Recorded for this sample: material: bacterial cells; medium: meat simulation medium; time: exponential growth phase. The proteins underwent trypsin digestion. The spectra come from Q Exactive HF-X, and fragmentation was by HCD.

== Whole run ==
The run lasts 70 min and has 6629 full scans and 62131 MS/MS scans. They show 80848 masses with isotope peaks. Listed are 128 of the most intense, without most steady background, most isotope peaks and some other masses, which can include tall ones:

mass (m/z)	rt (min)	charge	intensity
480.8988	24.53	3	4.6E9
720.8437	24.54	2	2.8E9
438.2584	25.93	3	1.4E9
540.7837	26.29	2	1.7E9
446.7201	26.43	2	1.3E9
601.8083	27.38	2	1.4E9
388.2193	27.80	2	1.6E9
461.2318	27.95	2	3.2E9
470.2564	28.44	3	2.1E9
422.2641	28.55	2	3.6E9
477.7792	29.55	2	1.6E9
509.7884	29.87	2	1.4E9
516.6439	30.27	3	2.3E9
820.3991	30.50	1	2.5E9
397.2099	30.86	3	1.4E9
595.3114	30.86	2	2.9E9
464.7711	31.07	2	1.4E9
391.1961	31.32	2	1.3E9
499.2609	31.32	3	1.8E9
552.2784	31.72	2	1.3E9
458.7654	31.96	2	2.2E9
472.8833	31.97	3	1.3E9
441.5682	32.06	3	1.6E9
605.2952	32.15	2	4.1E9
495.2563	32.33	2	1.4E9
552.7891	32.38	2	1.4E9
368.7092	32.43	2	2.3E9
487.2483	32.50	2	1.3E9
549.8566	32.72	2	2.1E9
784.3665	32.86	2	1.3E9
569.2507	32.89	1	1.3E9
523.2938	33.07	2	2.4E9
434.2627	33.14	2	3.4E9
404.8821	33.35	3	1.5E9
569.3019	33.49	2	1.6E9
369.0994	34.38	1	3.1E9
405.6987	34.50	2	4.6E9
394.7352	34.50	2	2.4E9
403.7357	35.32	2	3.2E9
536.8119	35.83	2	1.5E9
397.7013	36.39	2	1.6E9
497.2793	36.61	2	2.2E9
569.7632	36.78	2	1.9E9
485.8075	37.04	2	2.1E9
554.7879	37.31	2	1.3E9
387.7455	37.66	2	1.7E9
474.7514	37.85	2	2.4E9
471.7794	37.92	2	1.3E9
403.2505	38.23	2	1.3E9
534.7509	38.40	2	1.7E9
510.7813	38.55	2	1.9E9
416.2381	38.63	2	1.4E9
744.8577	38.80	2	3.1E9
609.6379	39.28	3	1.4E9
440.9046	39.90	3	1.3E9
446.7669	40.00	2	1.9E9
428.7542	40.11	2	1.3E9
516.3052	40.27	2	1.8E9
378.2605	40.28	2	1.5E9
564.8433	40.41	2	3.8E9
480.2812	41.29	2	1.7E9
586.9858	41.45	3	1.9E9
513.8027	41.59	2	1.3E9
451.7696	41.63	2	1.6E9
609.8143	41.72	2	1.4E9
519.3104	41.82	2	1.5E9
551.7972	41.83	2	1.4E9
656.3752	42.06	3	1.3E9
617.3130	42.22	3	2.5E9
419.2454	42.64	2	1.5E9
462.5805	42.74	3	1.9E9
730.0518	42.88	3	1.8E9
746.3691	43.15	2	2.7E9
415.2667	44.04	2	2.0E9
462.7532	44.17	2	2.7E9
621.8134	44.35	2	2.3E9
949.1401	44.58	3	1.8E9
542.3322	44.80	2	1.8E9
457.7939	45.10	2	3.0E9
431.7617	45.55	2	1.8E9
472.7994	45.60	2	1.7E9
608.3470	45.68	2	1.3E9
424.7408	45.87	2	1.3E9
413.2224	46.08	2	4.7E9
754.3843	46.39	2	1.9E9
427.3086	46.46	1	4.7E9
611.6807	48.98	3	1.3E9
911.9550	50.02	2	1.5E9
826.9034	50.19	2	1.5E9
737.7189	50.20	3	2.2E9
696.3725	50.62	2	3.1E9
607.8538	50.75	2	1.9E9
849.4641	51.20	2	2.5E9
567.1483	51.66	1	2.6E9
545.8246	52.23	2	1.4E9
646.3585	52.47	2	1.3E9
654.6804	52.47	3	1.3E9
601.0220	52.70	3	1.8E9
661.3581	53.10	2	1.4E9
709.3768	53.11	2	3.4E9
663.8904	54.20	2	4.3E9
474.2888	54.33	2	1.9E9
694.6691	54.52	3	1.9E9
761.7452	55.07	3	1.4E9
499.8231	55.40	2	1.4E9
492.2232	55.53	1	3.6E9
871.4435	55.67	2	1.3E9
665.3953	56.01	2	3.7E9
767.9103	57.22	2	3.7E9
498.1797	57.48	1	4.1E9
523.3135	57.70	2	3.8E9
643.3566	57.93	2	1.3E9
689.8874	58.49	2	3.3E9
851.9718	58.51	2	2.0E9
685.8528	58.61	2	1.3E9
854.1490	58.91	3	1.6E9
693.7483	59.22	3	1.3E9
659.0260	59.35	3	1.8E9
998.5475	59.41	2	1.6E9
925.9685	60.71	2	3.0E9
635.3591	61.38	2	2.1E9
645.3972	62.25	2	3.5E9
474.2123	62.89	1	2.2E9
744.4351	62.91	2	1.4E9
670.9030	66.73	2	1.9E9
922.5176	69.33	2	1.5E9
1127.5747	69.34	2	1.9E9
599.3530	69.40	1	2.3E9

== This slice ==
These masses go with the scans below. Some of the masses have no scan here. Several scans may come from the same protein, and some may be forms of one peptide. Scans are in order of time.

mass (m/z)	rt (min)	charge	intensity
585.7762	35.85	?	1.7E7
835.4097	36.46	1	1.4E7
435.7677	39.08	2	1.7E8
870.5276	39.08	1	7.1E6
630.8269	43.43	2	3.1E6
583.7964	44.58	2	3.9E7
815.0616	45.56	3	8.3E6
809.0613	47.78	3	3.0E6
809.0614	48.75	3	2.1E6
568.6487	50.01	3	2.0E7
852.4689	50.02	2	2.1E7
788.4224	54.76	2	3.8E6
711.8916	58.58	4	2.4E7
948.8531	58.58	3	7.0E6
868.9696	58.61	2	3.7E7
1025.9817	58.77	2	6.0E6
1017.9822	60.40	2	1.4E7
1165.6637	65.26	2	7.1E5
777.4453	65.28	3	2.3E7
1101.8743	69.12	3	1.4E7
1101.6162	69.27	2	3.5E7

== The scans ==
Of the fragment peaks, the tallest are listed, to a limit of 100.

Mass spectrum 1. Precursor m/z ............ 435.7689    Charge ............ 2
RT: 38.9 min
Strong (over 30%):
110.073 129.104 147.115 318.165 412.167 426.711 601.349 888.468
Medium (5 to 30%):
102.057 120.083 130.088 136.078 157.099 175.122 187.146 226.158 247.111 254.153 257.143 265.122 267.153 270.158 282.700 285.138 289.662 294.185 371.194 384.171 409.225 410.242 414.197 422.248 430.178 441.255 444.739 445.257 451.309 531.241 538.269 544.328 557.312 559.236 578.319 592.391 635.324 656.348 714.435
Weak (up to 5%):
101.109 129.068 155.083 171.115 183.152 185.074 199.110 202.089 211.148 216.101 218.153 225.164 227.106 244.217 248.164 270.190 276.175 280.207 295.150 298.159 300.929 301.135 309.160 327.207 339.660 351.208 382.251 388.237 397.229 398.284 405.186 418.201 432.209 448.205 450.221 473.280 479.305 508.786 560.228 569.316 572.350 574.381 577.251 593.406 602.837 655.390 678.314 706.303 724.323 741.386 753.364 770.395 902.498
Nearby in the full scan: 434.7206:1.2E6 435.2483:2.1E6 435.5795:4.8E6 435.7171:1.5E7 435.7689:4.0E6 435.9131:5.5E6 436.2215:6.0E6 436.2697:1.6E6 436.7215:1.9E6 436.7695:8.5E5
Putative IDs: {"GVLGVGVNR": "confident"}
From: Phosphoglucomutase (RAK27_08770, A0AAW9K4Y3)
Explained peaks:
* 175.122 = y1+
* 388.237 = y3+
* 445.257 = y4+
* 544.328 = y5+
* 601.349 = y6+
* 714.435 = y7+
* 157.099 = b2+
* 327.207 = b4+
* 129.104 = a2+

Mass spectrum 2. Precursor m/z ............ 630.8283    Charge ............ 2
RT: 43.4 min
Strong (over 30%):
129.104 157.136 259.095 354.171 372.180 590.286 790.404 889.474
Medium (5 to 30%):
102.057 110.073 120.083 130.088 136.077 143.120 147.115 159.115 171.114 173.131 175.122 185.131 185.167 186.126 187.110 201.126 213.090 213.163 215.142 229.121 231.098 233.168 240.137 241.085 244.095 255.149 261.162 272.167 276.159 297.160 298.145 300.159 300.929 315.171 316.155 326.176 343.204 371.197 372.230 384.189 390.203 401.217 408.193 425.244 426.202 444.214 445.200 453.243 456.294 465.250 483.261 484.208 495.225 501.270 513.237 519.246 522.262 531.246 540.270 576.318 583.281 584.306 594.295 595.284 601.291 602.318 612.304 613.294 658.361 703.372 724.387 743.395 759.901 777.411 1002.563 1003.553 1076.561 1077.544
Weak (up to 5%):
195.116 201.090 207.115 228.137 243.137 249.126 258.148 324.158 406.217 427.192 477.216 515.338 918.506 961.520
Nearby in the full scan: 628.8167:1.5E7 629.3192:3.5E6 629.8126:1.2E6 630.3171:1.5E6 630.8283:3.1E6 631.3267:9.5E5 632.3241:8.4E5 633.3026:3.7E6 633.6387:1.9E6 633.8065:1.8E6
Putative IDs: {"EELVSLAENEK": "confident"}
From: Phosphoglucomutase (RAK27_08770, A0AAW9K4Y3)
Explained peaks:
* 147.115 = y1+
* 276.159 = y2+
* 390.203 = y3+
* 519.246 = y4+
* 590.286 = y5+
* 703.372 = y6+
* 790.404 = y7+
* 889.474 = y8+
* 1002.563 = y9+
* 259.095 = b2+
* 372.180 = b3+
* 129.104 = y1-H2O+
* 130.088 = y1-NH3+
* 258.148 = y2-H2O+
* 241.085 = b2-H2O+
* 354.171 = b3-H2O+
* 453.243 = b4-H2O+
* 540.270 = b5-H2O+
* 102.057 = a1+
* 231.098 = a2+

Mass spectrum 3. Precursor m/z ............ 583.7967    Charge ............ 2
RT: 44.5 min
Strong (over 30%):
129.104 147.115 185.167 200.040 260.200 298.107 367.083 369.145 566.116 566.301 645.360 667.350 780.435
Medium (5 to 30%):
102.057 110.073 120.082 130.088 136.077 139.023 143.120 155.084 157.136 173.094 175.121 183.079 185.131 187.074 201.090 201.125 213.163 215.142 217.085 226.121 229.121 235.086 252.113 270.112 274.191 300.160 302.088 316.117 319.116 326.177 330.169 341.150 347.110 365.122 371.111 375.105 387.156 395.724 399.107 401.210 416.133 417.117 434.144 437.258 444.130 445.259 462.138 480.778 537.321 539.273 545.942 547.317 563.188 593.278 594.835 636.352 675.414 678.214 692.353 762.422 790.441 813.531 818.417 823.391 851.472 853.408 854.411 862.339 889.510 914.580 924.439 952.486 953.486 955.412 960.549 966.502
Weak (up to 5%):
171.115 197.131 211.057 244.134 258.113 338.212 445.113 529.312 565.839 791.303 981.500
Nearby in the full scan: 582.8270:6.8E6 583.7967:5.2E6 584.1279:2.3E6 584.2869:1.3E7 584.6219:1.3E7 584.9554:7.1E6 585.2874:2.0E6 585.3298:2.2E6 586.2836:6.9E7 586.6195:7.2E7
Putative IDs: {"EADALTEYVR": "confident"}
From: Phosphoglucomutase (RAK27_08770, A0AAW9K4Y3)
Explained peaks:
* 175.121 = y1+
* 274.191 = y2+
* 437.258 = y3+
* 566.301 = y4+
* 667.350 = y5+
* 780.435 = y6+
* 851.472 = y7+
* 966.502 = y8+
* 201.090 = b2+
* 316.117 = b3+
* 387.156 = b4+
* 762.422 = y6-H2O+
* 183.079 = b2-H2O+
* 298.107 = b3-H2O+
* 369.145 = b4-H2O+
* 102.057 = a1+
* 173.094 = a2+
* 258.113 = int ADA
* 300.160 = int DAL
* 401.210 = int DALT
* 136.077 = imm(Y)

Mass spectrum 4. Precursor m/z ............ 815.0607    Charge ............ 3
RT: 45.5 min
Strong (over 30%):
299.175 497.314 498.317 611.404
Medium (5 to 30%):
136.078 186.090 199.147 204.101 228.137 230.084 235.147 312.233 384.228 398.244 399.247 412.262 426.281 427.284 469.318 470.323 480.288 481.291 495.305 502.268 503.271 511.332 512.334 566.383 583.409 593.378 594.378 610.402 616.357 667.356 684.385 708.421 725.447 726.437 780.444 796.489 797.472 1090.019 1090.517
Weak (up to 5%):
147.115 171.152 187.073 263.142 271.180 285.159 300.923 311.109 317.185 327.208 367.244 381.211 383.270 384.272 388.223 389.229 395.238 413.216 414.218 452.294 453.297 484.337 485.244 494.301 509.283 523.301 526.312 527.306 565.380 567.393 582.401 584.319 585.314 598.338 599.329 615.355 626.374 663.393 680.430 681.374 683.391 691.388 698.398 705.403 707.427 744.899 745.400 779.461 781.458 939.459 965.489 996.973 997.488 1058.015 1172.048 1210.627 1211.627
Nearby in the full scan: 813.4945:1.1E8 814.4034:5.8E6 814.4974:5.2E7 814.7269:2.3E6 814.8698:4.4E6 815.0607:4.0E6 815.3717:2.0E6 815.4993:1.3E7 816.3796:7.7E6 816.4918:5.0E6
Putative IDs: {"VYGEDGGQM[Oxidation]PPKEADALTEYVR at M+2": "possible"}
From: Phosphoglucomutase (RAK27_08770, A0AAW9K4Y3), if the peptide is right
Explained peaks:
* 667.356 = y5+
* 780.444 = y6+
* 744.899 = y13++
* 939.459 = y17++
* 996.973 = y18++
* 1090.019 = y20++
* 263.142 = b2+
* 1058.015 = y20-CH4SO++
* 235.147 = a2+
* 136.078 = imm(Y)
* 745.400 = y13++ M+1
* 1090.517 = y20++ M+1

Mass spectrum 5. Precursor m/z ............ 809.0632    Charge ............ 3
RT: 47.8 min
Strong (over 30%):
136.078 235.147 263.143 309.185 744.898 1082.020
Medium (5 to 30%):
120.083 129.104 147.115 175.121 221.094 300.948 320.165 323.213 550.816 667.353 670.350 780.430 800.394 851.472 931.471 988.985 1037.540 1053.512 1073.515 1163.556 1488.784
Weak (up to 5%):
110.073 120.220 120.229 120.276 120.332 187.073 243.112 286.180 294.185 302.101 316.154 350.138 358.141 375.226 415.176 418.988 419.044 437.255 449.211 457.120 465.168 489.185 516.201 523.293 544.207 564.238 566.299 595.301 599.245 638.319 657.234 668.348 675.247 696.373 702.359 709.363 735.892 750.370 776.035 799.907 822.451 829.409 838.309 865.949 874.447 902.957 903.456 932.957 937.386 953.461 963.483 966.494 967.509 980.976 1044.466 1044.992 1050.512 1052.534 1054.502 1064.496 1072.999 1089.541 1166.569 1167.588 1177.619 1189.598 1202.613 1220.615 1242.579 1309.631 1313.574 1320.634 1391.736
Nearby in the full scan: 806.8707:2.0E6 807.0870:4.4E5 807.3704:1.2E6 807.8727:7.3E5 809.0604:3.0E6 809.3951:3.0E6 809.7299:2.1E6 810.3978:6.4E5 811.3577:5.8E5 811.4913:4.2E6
Compared with scan 3, this peptide measures about 1258.59 Da heavier. Recurring here: scan 3's y1+, y3+, y4+, y5+, y6+, y7+ and y8+.
Putative IDs: {"VYGEDGGQMPPKEADALTEYVR": "confident"}
From: Phosphoglucomutase (RAK27_08770, A0AAW9K4Y3)
Explained peaks:
* 175.121 = y1+
* 437.255 = y3+
* 566.299 = y4+
* 667.353 = y5+
* 780.430 = y6+
* 851.472 = y7+
* 966.494 = y8+
* 1037.540 = y9+
* 1166.569 = y10+
* 1391.736 = y12+
* 696.373 = y12++
* 1488.784 = y13+
* 744.898 = y13++
* 874.447 = y15++
* 902.957 = y16++
* 931.471 = y17++
* 988.985 = y18++
* 1053.512 = y19++
* 1082.020 = y20++
* 1163.556 = y21++
* 776.035 = y21+++
* 263.143 = b2+
* 320.165 = b3+
* 449.211 = b4+
* 564.238 = b5+
* 937.386 = b9+
* 735.892 = y13-H2O++
* 865.949 = y15-NH3++
* 1044.992 = y19-NH3++
* 1072.999 = y20-H2O++
* 1073.515 = y20-NH3++
* 1242.579 = b12-NH3+
* 235.147 = a2+
* 187.073 = int GE
* 221.094 = int YG
* 243.112 = int GGQ
* 286.180 = int ALT
* 302.101 = int GED
* 323.213 = int PPK
* 350.138 = int YGE
* 358.141 = int DGGQ
* 465.168 = int YGED
* 523.293 = int PPKEA
* 638.319 = int PPKEAD
* 136.078 = imm(Y)
* 903.456 = y16++ M+1

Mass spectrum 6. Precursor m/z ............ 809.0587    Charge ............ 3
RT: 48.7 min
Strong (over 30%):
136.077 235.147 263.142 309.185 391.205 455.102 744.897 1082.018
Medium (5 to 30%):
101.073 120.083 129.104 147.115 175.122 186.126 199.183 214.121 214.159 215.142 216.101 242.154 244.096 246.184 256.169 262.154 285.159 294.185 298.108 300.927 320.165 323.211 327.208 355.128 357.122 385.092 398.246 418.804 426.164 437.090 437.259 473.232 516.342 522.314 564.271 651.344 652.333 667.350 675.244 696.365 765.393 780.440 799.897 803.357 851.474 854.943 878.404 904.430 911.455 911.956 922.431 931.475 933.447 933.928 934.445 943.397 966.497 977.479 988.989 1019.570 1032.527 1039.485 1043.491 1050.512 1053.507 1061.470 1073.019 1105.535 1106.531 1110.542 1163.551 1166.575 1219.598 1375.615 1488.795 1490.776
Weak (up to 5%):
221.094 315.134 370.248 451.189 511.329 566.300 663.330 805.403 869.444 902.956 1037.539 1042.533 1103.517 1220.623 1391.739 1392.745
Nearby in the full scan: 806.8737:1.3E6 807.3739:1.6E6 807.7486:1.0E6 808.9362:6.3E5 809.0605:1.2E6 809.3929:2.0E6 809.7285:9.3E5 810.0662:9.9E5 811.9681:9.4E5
Same precursor as scan 5. Shared peaks include that scan's y13+, y13++, y16++, y17++, y18++, y19++, y20++ and y21++.
Putative IDs: {"VYGEDGGQMPPKEADALTEYVR": "confident"}
From: Phosphoglucomutase (RAK27_08770, A0AAW9K4Y3)
Explained peaks:
* 175.122 = y1+
* 437.259 = y3+
* 566.300 = y4+
* 667.350 = y5+
* 780.440 = y6+
* 851.474 = y7+
* 966.497 = y8+
* 1037.539 = y9+
* 1166.575 = y10+
* 1391.739 = y12+
* 696.365 = y12++
* 1488.795 = y13+
* 744.897 = y13++
* 902.956 = y16++
* 931.475 = y17++
* 988.989 = y18++
* 1053.507 = y19++
* 1082.018 = y20++
* 1163.551 = y21++
* 263.142 = b2+
* 320.165 = b3+
* 1073.019 = y20-H2O++
* 235.147 = a2+
* 215.142 = int LT
* 221.094 = int YG
* 323.211 = int PPK
* 101.073 = imm(Q)
* 136.077 = imm(Y)
* 1392.745 = y12+ M+1

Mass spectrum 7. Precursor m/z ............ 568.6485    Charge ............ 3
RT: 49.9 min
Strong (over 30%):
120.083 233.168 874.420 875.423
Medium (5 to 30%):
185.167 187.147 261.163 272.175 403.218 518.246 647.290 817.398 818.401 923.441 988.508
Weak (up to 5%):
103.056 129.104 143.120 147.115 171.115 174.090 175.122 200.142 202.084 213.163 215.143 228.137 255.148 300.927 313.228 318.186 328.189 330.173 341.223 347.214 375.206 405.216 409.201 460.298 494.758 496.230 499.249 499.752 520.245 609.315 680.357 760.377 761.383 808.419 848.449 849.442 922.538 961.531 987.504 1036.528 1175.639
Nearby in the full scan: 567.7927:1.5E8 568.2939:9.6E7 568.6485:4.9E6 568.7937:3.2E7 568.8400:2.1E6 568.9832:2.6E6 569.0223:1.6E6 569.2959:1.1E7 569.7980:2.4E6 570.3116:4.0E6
Putative IDs: {"NSLTIDVLSEEDLKK": "probable"}
From: Phosphoglucomutase (RAK27_08770, A0AAW9K4Y3)
Explained peaks:
* 147.115 = y1+
* 848.449 = y7+
* 961.531 = y8+
* 202.084 = b2+
* 129.104 = y1-H2O+
* 174.090 = a2+

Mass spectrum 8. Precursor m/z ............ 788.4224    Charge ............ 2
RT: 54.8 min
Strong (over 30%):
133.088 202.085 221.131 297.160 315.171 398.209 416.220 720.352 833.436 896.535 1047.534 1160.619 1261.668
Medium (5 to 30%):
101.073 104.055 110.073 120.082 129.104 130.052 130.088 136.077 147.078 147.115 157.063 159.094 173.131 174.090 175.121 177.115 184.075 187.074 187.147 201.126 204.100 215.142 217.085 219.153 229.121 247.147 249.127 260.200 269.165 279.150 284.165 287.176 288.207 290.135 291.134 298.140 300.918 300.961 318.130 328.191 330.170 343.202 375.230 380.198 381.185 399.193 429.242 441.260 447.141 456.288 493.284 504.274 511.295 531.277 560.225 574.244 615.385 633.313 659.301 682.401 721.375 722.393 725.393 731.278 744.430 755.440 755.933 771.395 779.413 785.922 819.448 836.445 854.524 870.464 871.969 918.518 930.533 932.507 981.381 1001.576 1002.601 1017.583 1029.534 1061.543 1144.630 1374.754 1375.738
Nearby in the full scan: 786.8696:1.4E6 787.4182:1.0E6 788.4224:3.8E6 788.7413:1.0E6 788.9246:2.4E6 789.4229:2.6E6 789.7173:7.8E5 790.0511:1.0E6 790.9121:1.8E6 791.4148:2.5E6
Relative to scan 7, the neutral mass is about 128.09 Da lighter. Shared peaks include scan 7's b2+ and y1+. Moved by the same mass: that scan's y7+ to 720.352 (y6+ here), y8+ to 833.436 (y7+ here).
Putative IDs: {"NSLTIDVLSEEDLK": "confident"}
From: Phosphoglucomutase (RAK27_08770, A0AAW9K4Y3)
Explained peaks:
* 147.115 = y1+
* 260.200 = y2+
* 375.230 = y3+
* 504.274 = y4+
* 633.313 = y5+
* 720.352 = y6+
* 833.436 = y7+
* 932.507 = y8+
* 1047.534 = y9+
* 1160.619 = y10+
* 1261.668 = y11+
* 1374.754 = y12+
* 202.085 = b2+
* 315.171 = b3+
* 416.220 = b4+
* 129.104 = y1-H2O+
* 130.088 = y1-NH3+
* 722.393 = y13-H2O++
* 184.075 = b2-H2O+
* 297.160 = b3-H2O+
* 298.140 = b3-NH3+
* 398.209 = b4-H2O+
* 399.193 = b4-NH3+
* 511.295 = b5-H2O+
* 725.393 = b7-H2O+
* 174.090 = a2+
* 287.176 = a3+
* 779.413 = p-H2O++
* 173.131 = int SL-CO
* 187.147 = int LT-CO
* 201.126 = int SL
* 215.142 = int LT
* 217.085 = int SE
* 229.121 = int ID
* 328.191 = int IDV
* 330.170 = int TID
* 429.242 = int TIDV

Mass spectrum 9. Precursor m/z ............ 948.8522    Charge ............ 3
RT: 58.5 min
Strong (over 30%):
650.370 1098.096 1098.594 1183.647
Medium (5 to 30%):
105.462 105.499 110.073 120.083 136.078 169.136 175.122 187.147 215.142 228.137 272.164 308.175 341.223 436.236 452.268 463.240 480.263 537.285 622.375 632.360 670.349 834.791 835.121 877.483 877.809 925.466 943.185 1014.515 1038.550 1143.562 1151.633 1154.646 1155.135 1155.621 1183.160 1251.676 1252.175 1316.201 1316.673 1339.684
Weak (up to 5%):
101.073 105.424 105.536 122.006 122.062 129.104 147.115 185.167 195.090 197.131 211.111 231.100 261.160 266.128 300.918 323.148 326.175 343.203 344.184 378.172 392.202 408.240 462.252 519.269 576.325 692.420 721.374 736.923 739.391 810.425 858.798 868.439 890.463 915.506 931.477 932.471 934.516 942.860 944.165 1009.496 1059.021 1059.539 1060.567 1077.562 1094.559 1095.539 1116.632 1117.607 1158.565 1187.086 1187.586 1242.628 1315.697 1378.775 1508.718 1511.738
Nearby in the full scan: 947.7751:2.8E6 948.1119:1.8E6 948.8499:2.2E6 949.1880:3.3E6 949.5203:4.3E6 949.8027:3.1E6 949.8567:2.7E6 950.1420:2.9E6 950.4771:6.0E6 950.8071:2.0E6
Putative IDs: {"TLGAHGIPSYVFESLRPTPELSFAVR": "probable"}
From: Phosphoglucomutase (RAK27_08770, A0AAW9K4Y3)
Explained peaks:
* 175.122 = y1+
* 692.420 = y6+
* 736.923 = y13++
* 1098.096 = y19++
* 1154.646 = y20++
* 1251.676 = y22++
* 1315.697 = y24++
* 215.142 = b2+
* 272.164 = b3+
* 343.203 = b4+
* 480.263 = b5+
* 537.285 = b6+
* 650.370 = b7+
* 915.506 = y16-H2O++
* 197.131 = b2-H2O+
* 462.252 = b5-H2O+
* 519.269 = b6-H2O+
* 632.360 = b7-H2O+
* 721.374 = b14-H2O++
* 187.147 = a2+
* 452.268 = a5+
* 622.375 = a7+
* 943.185 = p-NH3+++
* 266.128 = int GAH
* 308.175 = int HGI
* 323.148 = int GAHG
* 110.073 = imm(H)
* 120.083 = imm(F)
* 136.078 = imm(Y)
* 1098.594 = y19++ M+1
* 1252.175 = y22++ M+1
* 1316.201 = y24++ M+1

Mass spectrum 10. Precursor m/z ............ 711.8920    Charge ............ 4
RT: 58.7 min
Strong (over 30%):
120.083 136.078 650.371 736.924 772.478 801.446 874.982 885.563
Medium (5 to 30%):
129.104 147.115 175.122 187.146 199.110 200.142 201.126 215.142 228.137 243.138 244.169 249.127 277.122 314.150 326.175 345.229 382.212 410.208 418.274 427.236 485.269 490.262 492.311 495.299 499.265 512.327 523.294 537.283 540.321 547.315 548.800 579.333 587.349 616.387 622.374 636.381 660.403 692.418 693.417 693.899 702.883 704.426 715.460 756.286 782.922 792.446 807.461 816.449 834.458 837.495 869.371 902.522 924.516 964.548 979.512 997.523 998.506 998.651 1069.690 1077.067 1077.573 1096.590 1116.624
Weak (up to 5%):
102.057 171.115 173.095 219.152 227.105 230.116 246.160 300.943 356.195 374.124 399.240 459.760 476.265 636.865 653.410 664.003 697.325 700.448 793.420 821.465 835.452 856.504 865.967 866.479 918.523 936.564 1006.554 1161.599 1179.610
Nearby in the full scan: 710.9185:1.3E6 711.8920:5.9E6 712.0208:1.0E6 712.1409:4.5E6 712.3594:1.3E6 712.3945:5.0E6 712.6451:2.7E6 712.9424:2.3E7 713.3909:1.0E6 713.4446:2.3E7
The same neutral mass as scan 9, at another charge and at about the same time. The peaks in common include that scan's b2+, b6+, b7+, y1+, y6+ and y13++.
Putative IDs: {"TLGAHGIPSYVFESLRPTPELSFAVR": "confident"}
From: Phosphoglucomutase (RAK27_08770, A0AAW9K4Y3)
Explained peaks:
* 175.122 = y1+
* 345.229 = y3+
* 579.333 = y5+
* 692.418 = y6+
* 821.465 = y7+
* 918.523 = y8+
* 459.760 = y8++
* 1116.624 = y10+
* 636.865 = y11++
* 736.924 = y13++
* 801.446 = y14++
* 874.982 = y15++
* 924.516 = y16++
* 215.142 = b2+
* 537.283 = b6+
* 650.371 = b7+
* 834.458 = b9+
* 997.523 = b10+
* 499.265 = b10++
* 1096.590 = b11+
* 548.800 = b11++
* 1077.067 = b20++
* 792.446 = y14-H2O++
* 816.449 = b9-H2O+
* 979.512 = b10-H2O+
* 490.262 = b10-H2O++
* 187.146 = a2+
* 244.169 = a3+
* 622.374 = a7+
* 171.115 = int LG
* 199.110 = int PT
* 201.126 = int SL
* 227.105 = int PE
* 243.138 = int EL
* 249.127 = int FE-CO
* 277.122 = int FE
* 102.057 = imm(E)
* 120.083 = imm(F)
* 136.078 = imm(Y)
* 1077.573 = b20++ M+1

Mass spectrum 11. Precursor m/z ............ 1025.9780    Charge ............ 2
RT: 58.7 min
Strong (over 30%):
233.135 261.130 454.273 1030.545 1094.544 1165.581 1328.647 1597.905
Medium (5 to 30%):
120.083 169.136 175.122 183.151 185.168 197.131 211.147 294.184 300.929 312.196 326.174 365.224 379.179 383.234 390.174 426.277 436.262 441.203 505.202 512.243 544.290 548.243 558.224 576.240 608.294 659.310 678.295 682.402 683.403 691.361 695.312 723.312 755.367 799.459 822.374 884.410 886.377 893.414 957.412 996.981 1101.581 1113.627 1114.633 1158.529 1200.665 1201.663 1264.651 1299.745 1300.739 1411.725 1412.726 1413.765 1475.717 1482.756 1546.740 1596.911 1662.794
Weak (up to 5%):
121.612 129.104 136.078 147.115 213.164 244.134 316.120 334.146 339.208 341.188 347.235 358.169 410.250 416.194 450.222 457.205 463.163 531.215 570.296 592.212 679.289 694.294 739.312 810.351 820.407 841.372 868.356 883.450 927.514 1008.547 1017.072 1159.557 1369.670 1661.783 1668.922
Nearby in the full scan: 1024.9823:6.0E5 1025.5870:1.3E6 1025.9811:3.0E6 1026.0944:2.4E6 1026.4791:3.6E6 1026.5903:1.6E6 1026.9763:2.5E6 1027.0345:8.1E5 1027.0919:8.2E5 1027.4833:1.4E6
Putative IDs: {"M[Oxidation]LEDAFYAPLEFGTAGM[Oxidation]R": "confident"}
From: Phosphoglucomutase (RAK27_08770, A0AAW9K4Y3)
Explained peaks:
* 175.122 = y1+
* 379.179 = y3+
* 450.222 = y4+
* 608.294 = y6+
* 755.367 = y7+
* 884.410 = y8+
* 1094.544 = y10+
* 1165.581 = y11+
* 1328.647 = y12+
* 1475.717 = y13+
* 1661.783 = y15+
* 261.130 = b2+
* 390.174 = b3+
* 505.202 = b4+
* 576.240 = b5+
* 723.312 = b6+
* 886.377 = b7+
* 957.412 = b8+
* 544.290 = y6-CH4SO+
* 691.361 = y7-CH4SO+
* 820.407 = y8-CH4SO+
* 1030.545 = y10-CH4SO+
* 1101.581 = y11-CH4SO+
* 1264.651 = y12-CH4SO+
* 1411.725 = y13-CH4SO+
* 1482.756 = y14-CH4SO+
* 197.131 = b2-CH4SO+
* 326.174 = b3-CH4SO+
* 441.203 = b4-CH4SO+
* 512.243 = b5-CH4SO+
* 659.310 = b6-CH4SO+
* 822.374 = b7-CH4SO+
* 893.414 = b8-CH4SO+
* 233.135 = a2+
* 548.243 = a5+
* 695.312 = a6+
* 316.120 = int EDA
* 334.146 = int DAF
* 120.083 = imm(F)
* 136.078 = imm(Y)
* 1412.726 = y13-CH4SO+ M+1
* 1662.794 = y15+ M+1

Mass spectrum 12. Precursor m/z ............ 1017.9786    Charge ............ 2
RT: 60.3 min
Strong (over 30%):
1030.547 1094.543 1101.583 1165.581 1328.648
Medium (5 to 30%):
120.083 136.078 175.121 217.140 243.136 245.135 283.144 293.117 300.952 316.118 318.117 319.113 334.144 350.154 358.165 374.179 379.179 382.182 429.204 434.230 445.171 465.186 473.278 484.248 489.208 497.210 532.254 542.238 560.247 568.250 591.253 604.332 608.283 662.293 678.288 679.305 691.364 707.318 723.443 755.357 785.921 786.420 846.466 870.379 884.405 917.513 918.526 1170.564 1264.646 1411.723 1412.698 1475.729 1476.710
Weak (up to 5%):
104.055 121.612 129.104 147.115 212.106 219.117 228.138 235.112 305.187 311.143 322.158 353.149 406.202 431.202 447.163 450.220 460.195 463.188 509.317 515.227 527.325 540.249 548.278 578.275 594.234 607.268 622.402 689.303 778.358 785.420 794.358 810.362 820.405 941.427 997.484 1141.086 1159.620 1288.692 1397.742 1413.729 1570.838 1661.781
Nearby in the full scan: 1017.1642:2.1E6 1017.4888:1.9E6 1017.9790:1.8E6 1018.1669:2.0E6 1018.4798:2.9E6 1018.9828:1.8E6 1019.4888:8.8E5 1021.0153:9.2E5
Relative to scan 11, the neutral mass is about 16.00 Da lighter. The peaks in common include that scan's y6+, y7+, y8+, y10+, y11+, y12+, y13+ and y15+. Shifted by that mass: scan 11's b2+ to 245.135, b3+ to 374.179, b4+ to 489.208, b5+ to 560.247, b6+ to 707.318.
Putative IDs: {"MLEDAFYAPLEFGTAGM[Oxidation]R": "confident"}
From: Phosphoglucomutase (RAK27_08770, A0AAW9K4Y3)
Explained peaks:
* 175.121 = y1+
* 322.158 = y2+
* 379.179 = y3+
* 450.220 = y4+
* 608.283 = y6+
* 755.357 = y7+
* 884.405 = y8+
* 997.484 = y9+
* 1094.543 = y10+
* 1165.581 = y11+
* 1328.648 = y12+
* 1475.729 = y13+
* 1661.781 = y15+
* 245.135 = b2+
* 374.179 = b3+
* 489.208 = b4+
* 560.247 = b5+
* 707.318 = b6+
* 870.379 = b7+
* 941.427 = b8+
* 691.364 = y7-CH4SO+
* 820.405 = y8-CH4SO+
* 1030.547 = y10-CH4SO+
* 1101.583 = y11-CH4SO+
* 1264.646 = y12-CH4SO+
* 1411.723 = y13-CH4SO+
* 542.238 = b5-H2O+
* 689.303 = b6-H2O+
* 217.140 = a2+
* 532.254 = a5+
* 219.117 = int AF
* 235.112 = int YA
* 243.136 = int LE
* 311.143 = int FY
* 316.118 = int EDA
* 334.144 = int DAF
* 358.165 = int LED
* 382.182 = int AFY
* 429.204 = int LEDA
* 463.188 = int EDAF
* 497.210 = int DAFY
* 104.055 = imm(M)
* 120.083 = imm(F)
* 136.078 = imm(Y)

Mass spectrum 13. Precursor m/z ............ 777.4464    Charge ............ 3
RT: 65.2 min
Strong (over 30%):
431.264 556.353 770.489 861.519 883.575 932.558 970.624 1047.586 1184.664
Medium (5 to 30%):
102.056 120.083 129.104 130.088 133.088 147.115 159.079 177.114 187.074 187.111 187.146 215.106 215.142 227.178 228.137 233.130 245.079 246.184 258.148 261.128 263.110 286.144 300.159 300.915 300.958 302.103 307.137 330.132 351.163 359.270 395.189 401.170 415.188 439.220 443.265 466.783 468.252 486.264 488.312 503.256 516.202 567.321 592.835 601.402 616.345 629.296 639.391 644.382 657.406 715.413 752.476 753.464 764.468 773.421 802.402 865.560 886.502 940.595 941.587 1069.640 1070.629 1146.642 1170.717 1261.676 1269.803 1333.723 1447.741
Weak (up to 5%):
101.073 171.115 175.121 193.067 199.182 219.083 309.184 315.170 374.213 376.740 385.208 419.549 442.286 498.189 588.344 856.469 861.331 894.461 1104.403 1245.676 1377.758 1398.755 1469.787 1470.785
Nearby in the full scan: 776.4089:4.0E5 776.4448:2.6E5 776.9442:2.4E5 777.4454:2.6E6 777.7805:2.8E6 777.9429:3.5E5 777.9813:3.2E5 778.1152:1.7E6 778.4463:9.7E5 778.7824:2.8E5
Putative IDs: {"KSNLLTILGEDVDAPYLELVK": "confident"}
From: Phosphoglucomutase (RAK27_08770, A0AAW9K4Y3)
Explained peaks:
* 147.115 = y1+
* 246.184 = y2+
* 359.270 = y3+
* 488.312 = y4+
* 601.402 = y5+
* 764.468 = y6+
* 861.519 = y7+
* 431.264 = y7++
* 932.558 = y8+
* 466.783 = y8++
* 1047.586 = y9+
* 1146.642 = y10+
* 1261.676 = y11+
* 1447.741 = y13+
* 443.265 = b4+
* 556.353 = b5+
* 657.406 = b6+
* 770.489 = b7+
* 883.575 = b8+
* 442.286 = b8++
* 940.595 = b9+
* 1069.640 = b10+
* 1184.664 = b11+
* 592.835 = b11++
* 1398.755 = b13+
* 1469.787 = b14+
* 129.104 = y1-H2O+
* 130.088 = y1-NH3+
* 639.391 = b6-H2O+
* 752.476 = b7-H2O+
* 753.464 = b7-NH3+
* 376.740 = b7-H2O++
* 865.560 = b8-H2O+
* 856.469 = b16-H2O++
* 159.079 = int GE-CO
* 171.115 = int LG
* 187.074 = int GE
* 187.111 = int DV-CO
* 187.146 = int LT-CO
* 199.182 = int LL-CO
* 215.106 = int DV
* 215.142 = int LT
* 227.178 = int LL
* 228.137 = int NL
* 233.130 = int PY-CO
* 245.079 = int ED
* 261.128 = int PY
* 286.144 = int VDA
* 300.159 = int LGE
* 302.103 = int GED
* 315.170 = int SNL
* 330.132 = int DVD
* 374.213 = int PYL
* 401.170 = int GEDV
* 415.188 = int LGED
* 503.256 = int PYLE
* 616.345 = int PYLEL
* 715.413 = int PYLELV
* 102.056 = imm(E)
* 1470.785 = b14+ M+1

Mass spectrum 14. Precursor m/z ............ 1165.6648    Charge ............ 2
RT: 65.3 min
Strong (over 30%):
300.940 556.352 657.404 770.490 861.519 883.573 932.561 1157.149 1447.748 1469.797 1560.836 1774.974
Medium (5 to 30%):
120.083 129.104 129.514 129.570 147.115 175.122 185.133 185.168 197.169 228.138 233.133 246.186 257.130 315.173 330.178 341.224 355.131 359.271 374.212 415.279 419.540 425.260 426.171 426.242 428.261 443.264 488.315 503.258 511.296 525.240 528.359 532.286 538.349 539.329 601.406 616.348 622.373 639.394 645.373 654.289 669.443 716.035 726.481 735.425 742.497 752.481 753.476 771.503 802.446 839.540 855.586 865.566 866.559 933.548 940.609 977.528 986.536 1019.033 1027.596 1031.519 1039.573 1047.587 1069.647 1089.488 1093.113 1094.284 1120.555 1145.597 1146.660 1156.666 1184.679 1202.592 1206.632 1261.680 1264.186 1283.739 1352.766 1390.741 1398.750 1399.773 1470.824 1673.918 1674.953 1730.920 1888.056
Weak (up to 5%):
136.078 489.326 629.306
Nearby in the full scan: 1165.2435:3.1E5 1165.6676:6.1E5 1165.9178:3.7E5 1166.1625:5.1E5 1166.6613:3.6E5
The same neutral mass as scan 13, at another charge and at about the same time. Recurring here: that scan's y4+, y5+, y7+, y8+, y9+, y10+, y11+ and y13+.
Putative IDs: {"KSNLLTILGEDVDAPYLELVK": "confident"}
From: Phosphoglucomutase (RAK27_08770, A0AAW9K4Y3)
Explained peaks:
* 147.115 = y1+
* 246.186 = y2+
* 359.271 = y3+
* 488.315 = y4+
* 601.406 = y5+
* 861.519 = y7+
* 932.561 = y8+
* 1047.587 = y9+
* 1146.660 = y10+
* 1261.680 = y11+
* 1390.741 = y12+
* 1447.748 = y13+
* 1560.836 = y14+
* 1673.918 = y15+
* 1774.974 = y16+
* 1888.056 = y17+
* 330.178 = b3+
* 443.264 = b4+
* 556.352 = b5+
* 657.404 = b6+
* 770.490 = b7+
* 883.573 = b8+
* 940.609 = b9+
* 1069.647 = b10+
* 1184.679 = b11+
* 1283.739 = b12+
* 1398.750 = b13+
* 1469.797 = b14+
* 986.536 = b18++
* 129.104 = y1-H2O+
* 1093.113 = y20-NH3++
* 425.260 = b4-H2O+
* 426.242 = b4-NH3+
* 538.349 = b5-H2O+
* 539.329 = b5-NH3+
* 639.394 = b6-H2O+
* 752.481 = b7-H2O+
* 865.566 = b8-H2O+
* 866.559 = b8-NH3+
* 977.528 = b18-H2O++
* 528.359 = a5+
* 742.497 = a7+
* 1156.666 = p-H2O++
* 1157.149 = p-NH3++
* 228.138 = int NL
* 315.173 = int SNL
* 341.224 = int NLL
* 374.212 = int PYL
* 503.258 = int PYLE
* 136.078 = imm(Y)

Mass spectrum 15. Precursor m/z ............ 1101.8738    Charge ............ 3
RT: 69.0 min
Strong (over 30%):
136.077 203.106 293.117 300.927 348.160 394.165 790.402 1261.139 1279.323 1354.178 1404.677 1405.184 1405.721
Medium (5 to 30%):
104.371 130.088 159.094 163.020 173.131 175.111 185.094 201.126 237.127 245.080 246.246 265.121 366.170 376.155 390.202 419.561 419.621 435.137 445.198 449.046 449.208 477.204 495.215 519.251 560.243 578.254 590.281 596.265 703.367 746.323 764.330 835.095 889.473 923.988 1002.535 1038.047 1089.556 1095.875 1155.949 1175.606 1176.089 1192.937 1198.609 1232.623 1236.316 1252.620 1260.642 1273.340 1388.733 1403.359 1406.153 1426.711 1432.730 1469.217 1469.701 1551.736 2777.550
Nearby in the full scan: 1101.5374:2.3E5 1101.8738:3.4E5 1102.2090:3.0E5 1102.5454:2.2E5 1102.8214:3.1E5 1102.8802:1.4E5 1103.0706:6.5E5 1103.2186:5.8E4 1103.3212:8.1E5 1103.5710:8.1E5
Putative IDs: {"TTYETWGNFEDLETNLKEELVSLAENEK at M+1": "confident"}
From: Phosphoglucomutase (RAK27_08770, A0AAW9K4Y3)
Explained peaks:
* 390.202 = y3+
* 519.251 = y4+
* 590.281 = y5+
* 703.367 = y6+
* 790.402 = y7+
* 889.473 = y8+
* 1002.535 = y9+
* 1260.642 = y11+
* 1388.733 = y12+
* 1175.606 = y20++
* 1232.623 = y21++
* 1261.139 = y22++
* 1354.178 = y23++
* 1404.677 = y24++
* 1469.217 = y25++
* 203.106 = b2+
* 366.170 = b3+
* 495.215 = b4+
* 596.265 = b5+
* 130.088 = y1-NH3+
* 1252.620 = y22-NH3++
* 185.094 = b2-H2O+
* 348.160 = b3-H2O+
* 477.204 = b4-H2O+
* 578.254 = b5-H2O+
* 764.330 = b6-H2O+
* 175.111 = a2+
* 1095.875 = p-NH3+++
* 173.131 = int SL-CO
* 201.126 = int SL
* 237.127 = int TY-CO
* 245.080 = int ED
* 265.121 = int TY
* 293.117 = int YE
* 376.155 = int TYE-H2O
* 394.165 = int TYE
* 136.077 = imm(Y)
* 159.094 = imm(W)
* 1405.184 = y24++ M+1

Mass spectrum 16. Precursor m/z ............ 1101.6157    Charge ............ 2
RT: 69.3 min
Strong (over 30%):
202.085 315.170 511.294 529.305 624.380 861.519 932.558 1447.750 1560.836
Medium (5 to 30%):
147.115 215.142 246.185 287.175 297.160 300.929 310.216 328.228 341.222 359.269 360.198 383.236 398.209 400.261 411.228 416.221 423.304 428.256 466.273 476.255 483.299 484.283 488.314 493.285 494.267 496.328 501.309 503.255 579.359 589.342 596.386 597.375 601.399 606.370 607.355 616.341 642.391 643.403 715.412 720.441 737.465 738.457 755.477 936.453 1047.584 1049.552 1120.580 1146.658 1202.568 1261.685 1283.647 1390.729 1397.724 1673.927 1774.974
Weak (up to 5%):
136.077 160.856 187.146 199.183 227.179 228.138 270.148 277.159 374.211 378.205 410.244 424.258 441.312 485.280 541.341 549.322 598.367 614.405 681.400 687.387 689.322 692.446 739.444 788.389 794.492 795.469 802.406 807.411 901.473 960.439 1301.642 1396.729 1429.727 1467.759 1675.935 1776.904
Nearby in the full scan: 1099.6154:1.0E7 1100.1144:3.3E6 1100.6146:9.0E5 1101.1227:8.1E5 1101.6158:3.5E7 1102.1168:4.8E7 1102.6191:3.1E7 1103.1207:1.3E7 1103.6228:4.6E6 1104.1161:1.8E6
Against scan 14, this peptide measures about 128.10 Da lighter. Recurring here: that scan's y9+, y10+, y11+, y12+, y13+, y14+, y15+ and y16+. Moved by the same mass: that scan's b3+ to 202.085 (b2+ here), b4+ to 315.170 (b3+ here), b5+ to 428.256 (b4+ here), b6+ to 529.305 (b5+ here), b7+ to 642.391 (b6+ here).
Putative IDs: {"SNLLTILGEDVDAPYLELVK": "confident"}
From: Phosphoglucomutase (RAK27_08770, A0AAW9K4Y3)
Explained peaks:
* 147.115 = y1+
* 246.185 = y2+
* 359.269 = y3+
* 488.314 = y4+
* 601.399 = y5+
* 861.519 = y7+
* 932.558 = y8+
* 1047.584 = y9+
* 1146.658 = y10+
* 1261.685 = y11+
* 1390.729 = y12+
* 1447.750 = y13+
* 1560.836 = y14+
* 1673.927 = y15+
* 1774.974 = y16+
* 202.085 = b2+
* 315.170 = b3+
* 428.256 = b4+
* 529.305 = b5+
* 642.391 = b6+
* 755.477 = b7+
* 1429.727 = y13-H2O+
* 297.160 = b3-H2O+
* 410.244 = b4-H2O+
* 411.228 = b4-NH3+
* 511.294 = b5-H2O+
* 624.380 = b6-H2O+
* 737.465 = b7-H2O+
* 794.492 = b8-H2O+
* 795.469 = b8-NH3+
* 287.175 = a3+
* 400.261 = a4+
* 501.309 = a5+
* 187.146 = int LT-CO
* 199.183 = int LL-CO
* 215.142 = int LT
* 227.179 = int LL
* 228.138 = int NL
* 277.159 = int YL
* 310.216 = int LLT-H2O
* 328.228 = int LLT
* 341.222 = int NLL
* 374.211 = int PYL
* 441.312 = int LLTI
* 503.255 = int PYLE
* 616.341 = int PYLEL
* 715.412 = int PYLELV
* 136.077 = imm(Y)

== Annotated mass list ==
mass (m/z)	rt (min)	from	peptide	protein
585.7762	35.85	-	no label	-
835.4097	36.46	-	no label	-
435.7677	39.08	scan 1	GVLGVGVNR	Phosphoglucomutase (A0AAW9K4Y3)
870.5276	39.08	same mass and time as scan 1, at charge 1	GVLGVGVNR	Phosphoglucomutase (A0AAW9K4Y3)
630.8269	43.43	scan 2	EELVSLAENEK	Phosphoglucomutase (A0AAW9K4Y3)
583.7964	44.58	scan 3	EADALTEYVR	Phosphoglucomutase (A0AAW9K4Y3)
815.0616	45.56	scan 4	VYGEDGGQM[Oxidation]PPKEADALTEYVR at M+2 (only a guess)	Phosphoglucomutase (A0AAW9K4Y3), if the peptide is right
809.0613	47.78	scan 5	VYGEDGGQMPPKEADALTEYVR	Phosphoglucomutase (A0AAW9K4Y3)
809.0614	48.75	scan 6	VYGEDGGQMPPKEADALTEYVR	Phosphoglucomutase (A0AAW9K4Y3)
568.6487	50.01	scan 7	NSLTIDVLSEEDLKK	Phosphoglucomutase (A0AAW9K4Y3)
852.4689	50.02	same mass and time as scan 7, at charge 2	NSLTIDVLSEEDLKK	Phosphoglucomutase (A0AAW9K4Y3)
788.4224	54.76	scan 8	NSLTIDVLSEEDLK	Phosphoglucomutase (A0AAW9K4Y3)
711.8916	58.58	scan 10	TLGAHGIPSYVFESLRPTPELSFAVR	Phosphoglucomutase (A0AAW9K4Y3)
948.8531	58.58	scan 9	TLGAHGIPSYVFESLRPTPELSFAVR	Phosphoglucomutase (A0AAW9K4Y3)
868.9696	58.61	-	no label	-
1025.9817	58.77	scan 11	M[Oxidation]LEDAFYAPLEFGTAGM[Oxidation]R	Phosphoglucomutase (A0AAW9K4Y3)
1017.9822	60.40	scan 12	MLEDAFYAPLEFGTAGM[Oxidation]R	Phosphoglucomutase (A0AAW9K4Y3)
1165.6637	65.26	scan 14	KSNLLTILGEDVDAPYLELVK	Phosphoglucomutase (A0AAW9K4Y3)
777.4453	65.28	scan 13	KSNLLTILGEDVDAPYLELVK	Phosphoglucomutase (A0AAW9K4Y3)
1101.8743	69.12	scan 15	TTYETWGNFEDLETNLKEELVSLAENEK at M+1	Phosphoglucomutase (A0AAW9K4Y3)
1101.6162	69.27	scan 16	SNLLTILGEDVDAPYLELVK	Phosphoglucomutase (A0AAW9K4Y3)

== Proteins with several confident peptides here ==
- Scans 1, 2, 3, 5, 6, 7, 8, 9, 10, 11, 12, 13, 14, 15 and 16: 11 peptides of Phosphoglucomutase (RAK27_08770, A0AAW9K4Y3). These scans cover residues 5-59, 108-133, 157-178 and 182-216 of its 575 residues. Scan 4 may belong here too.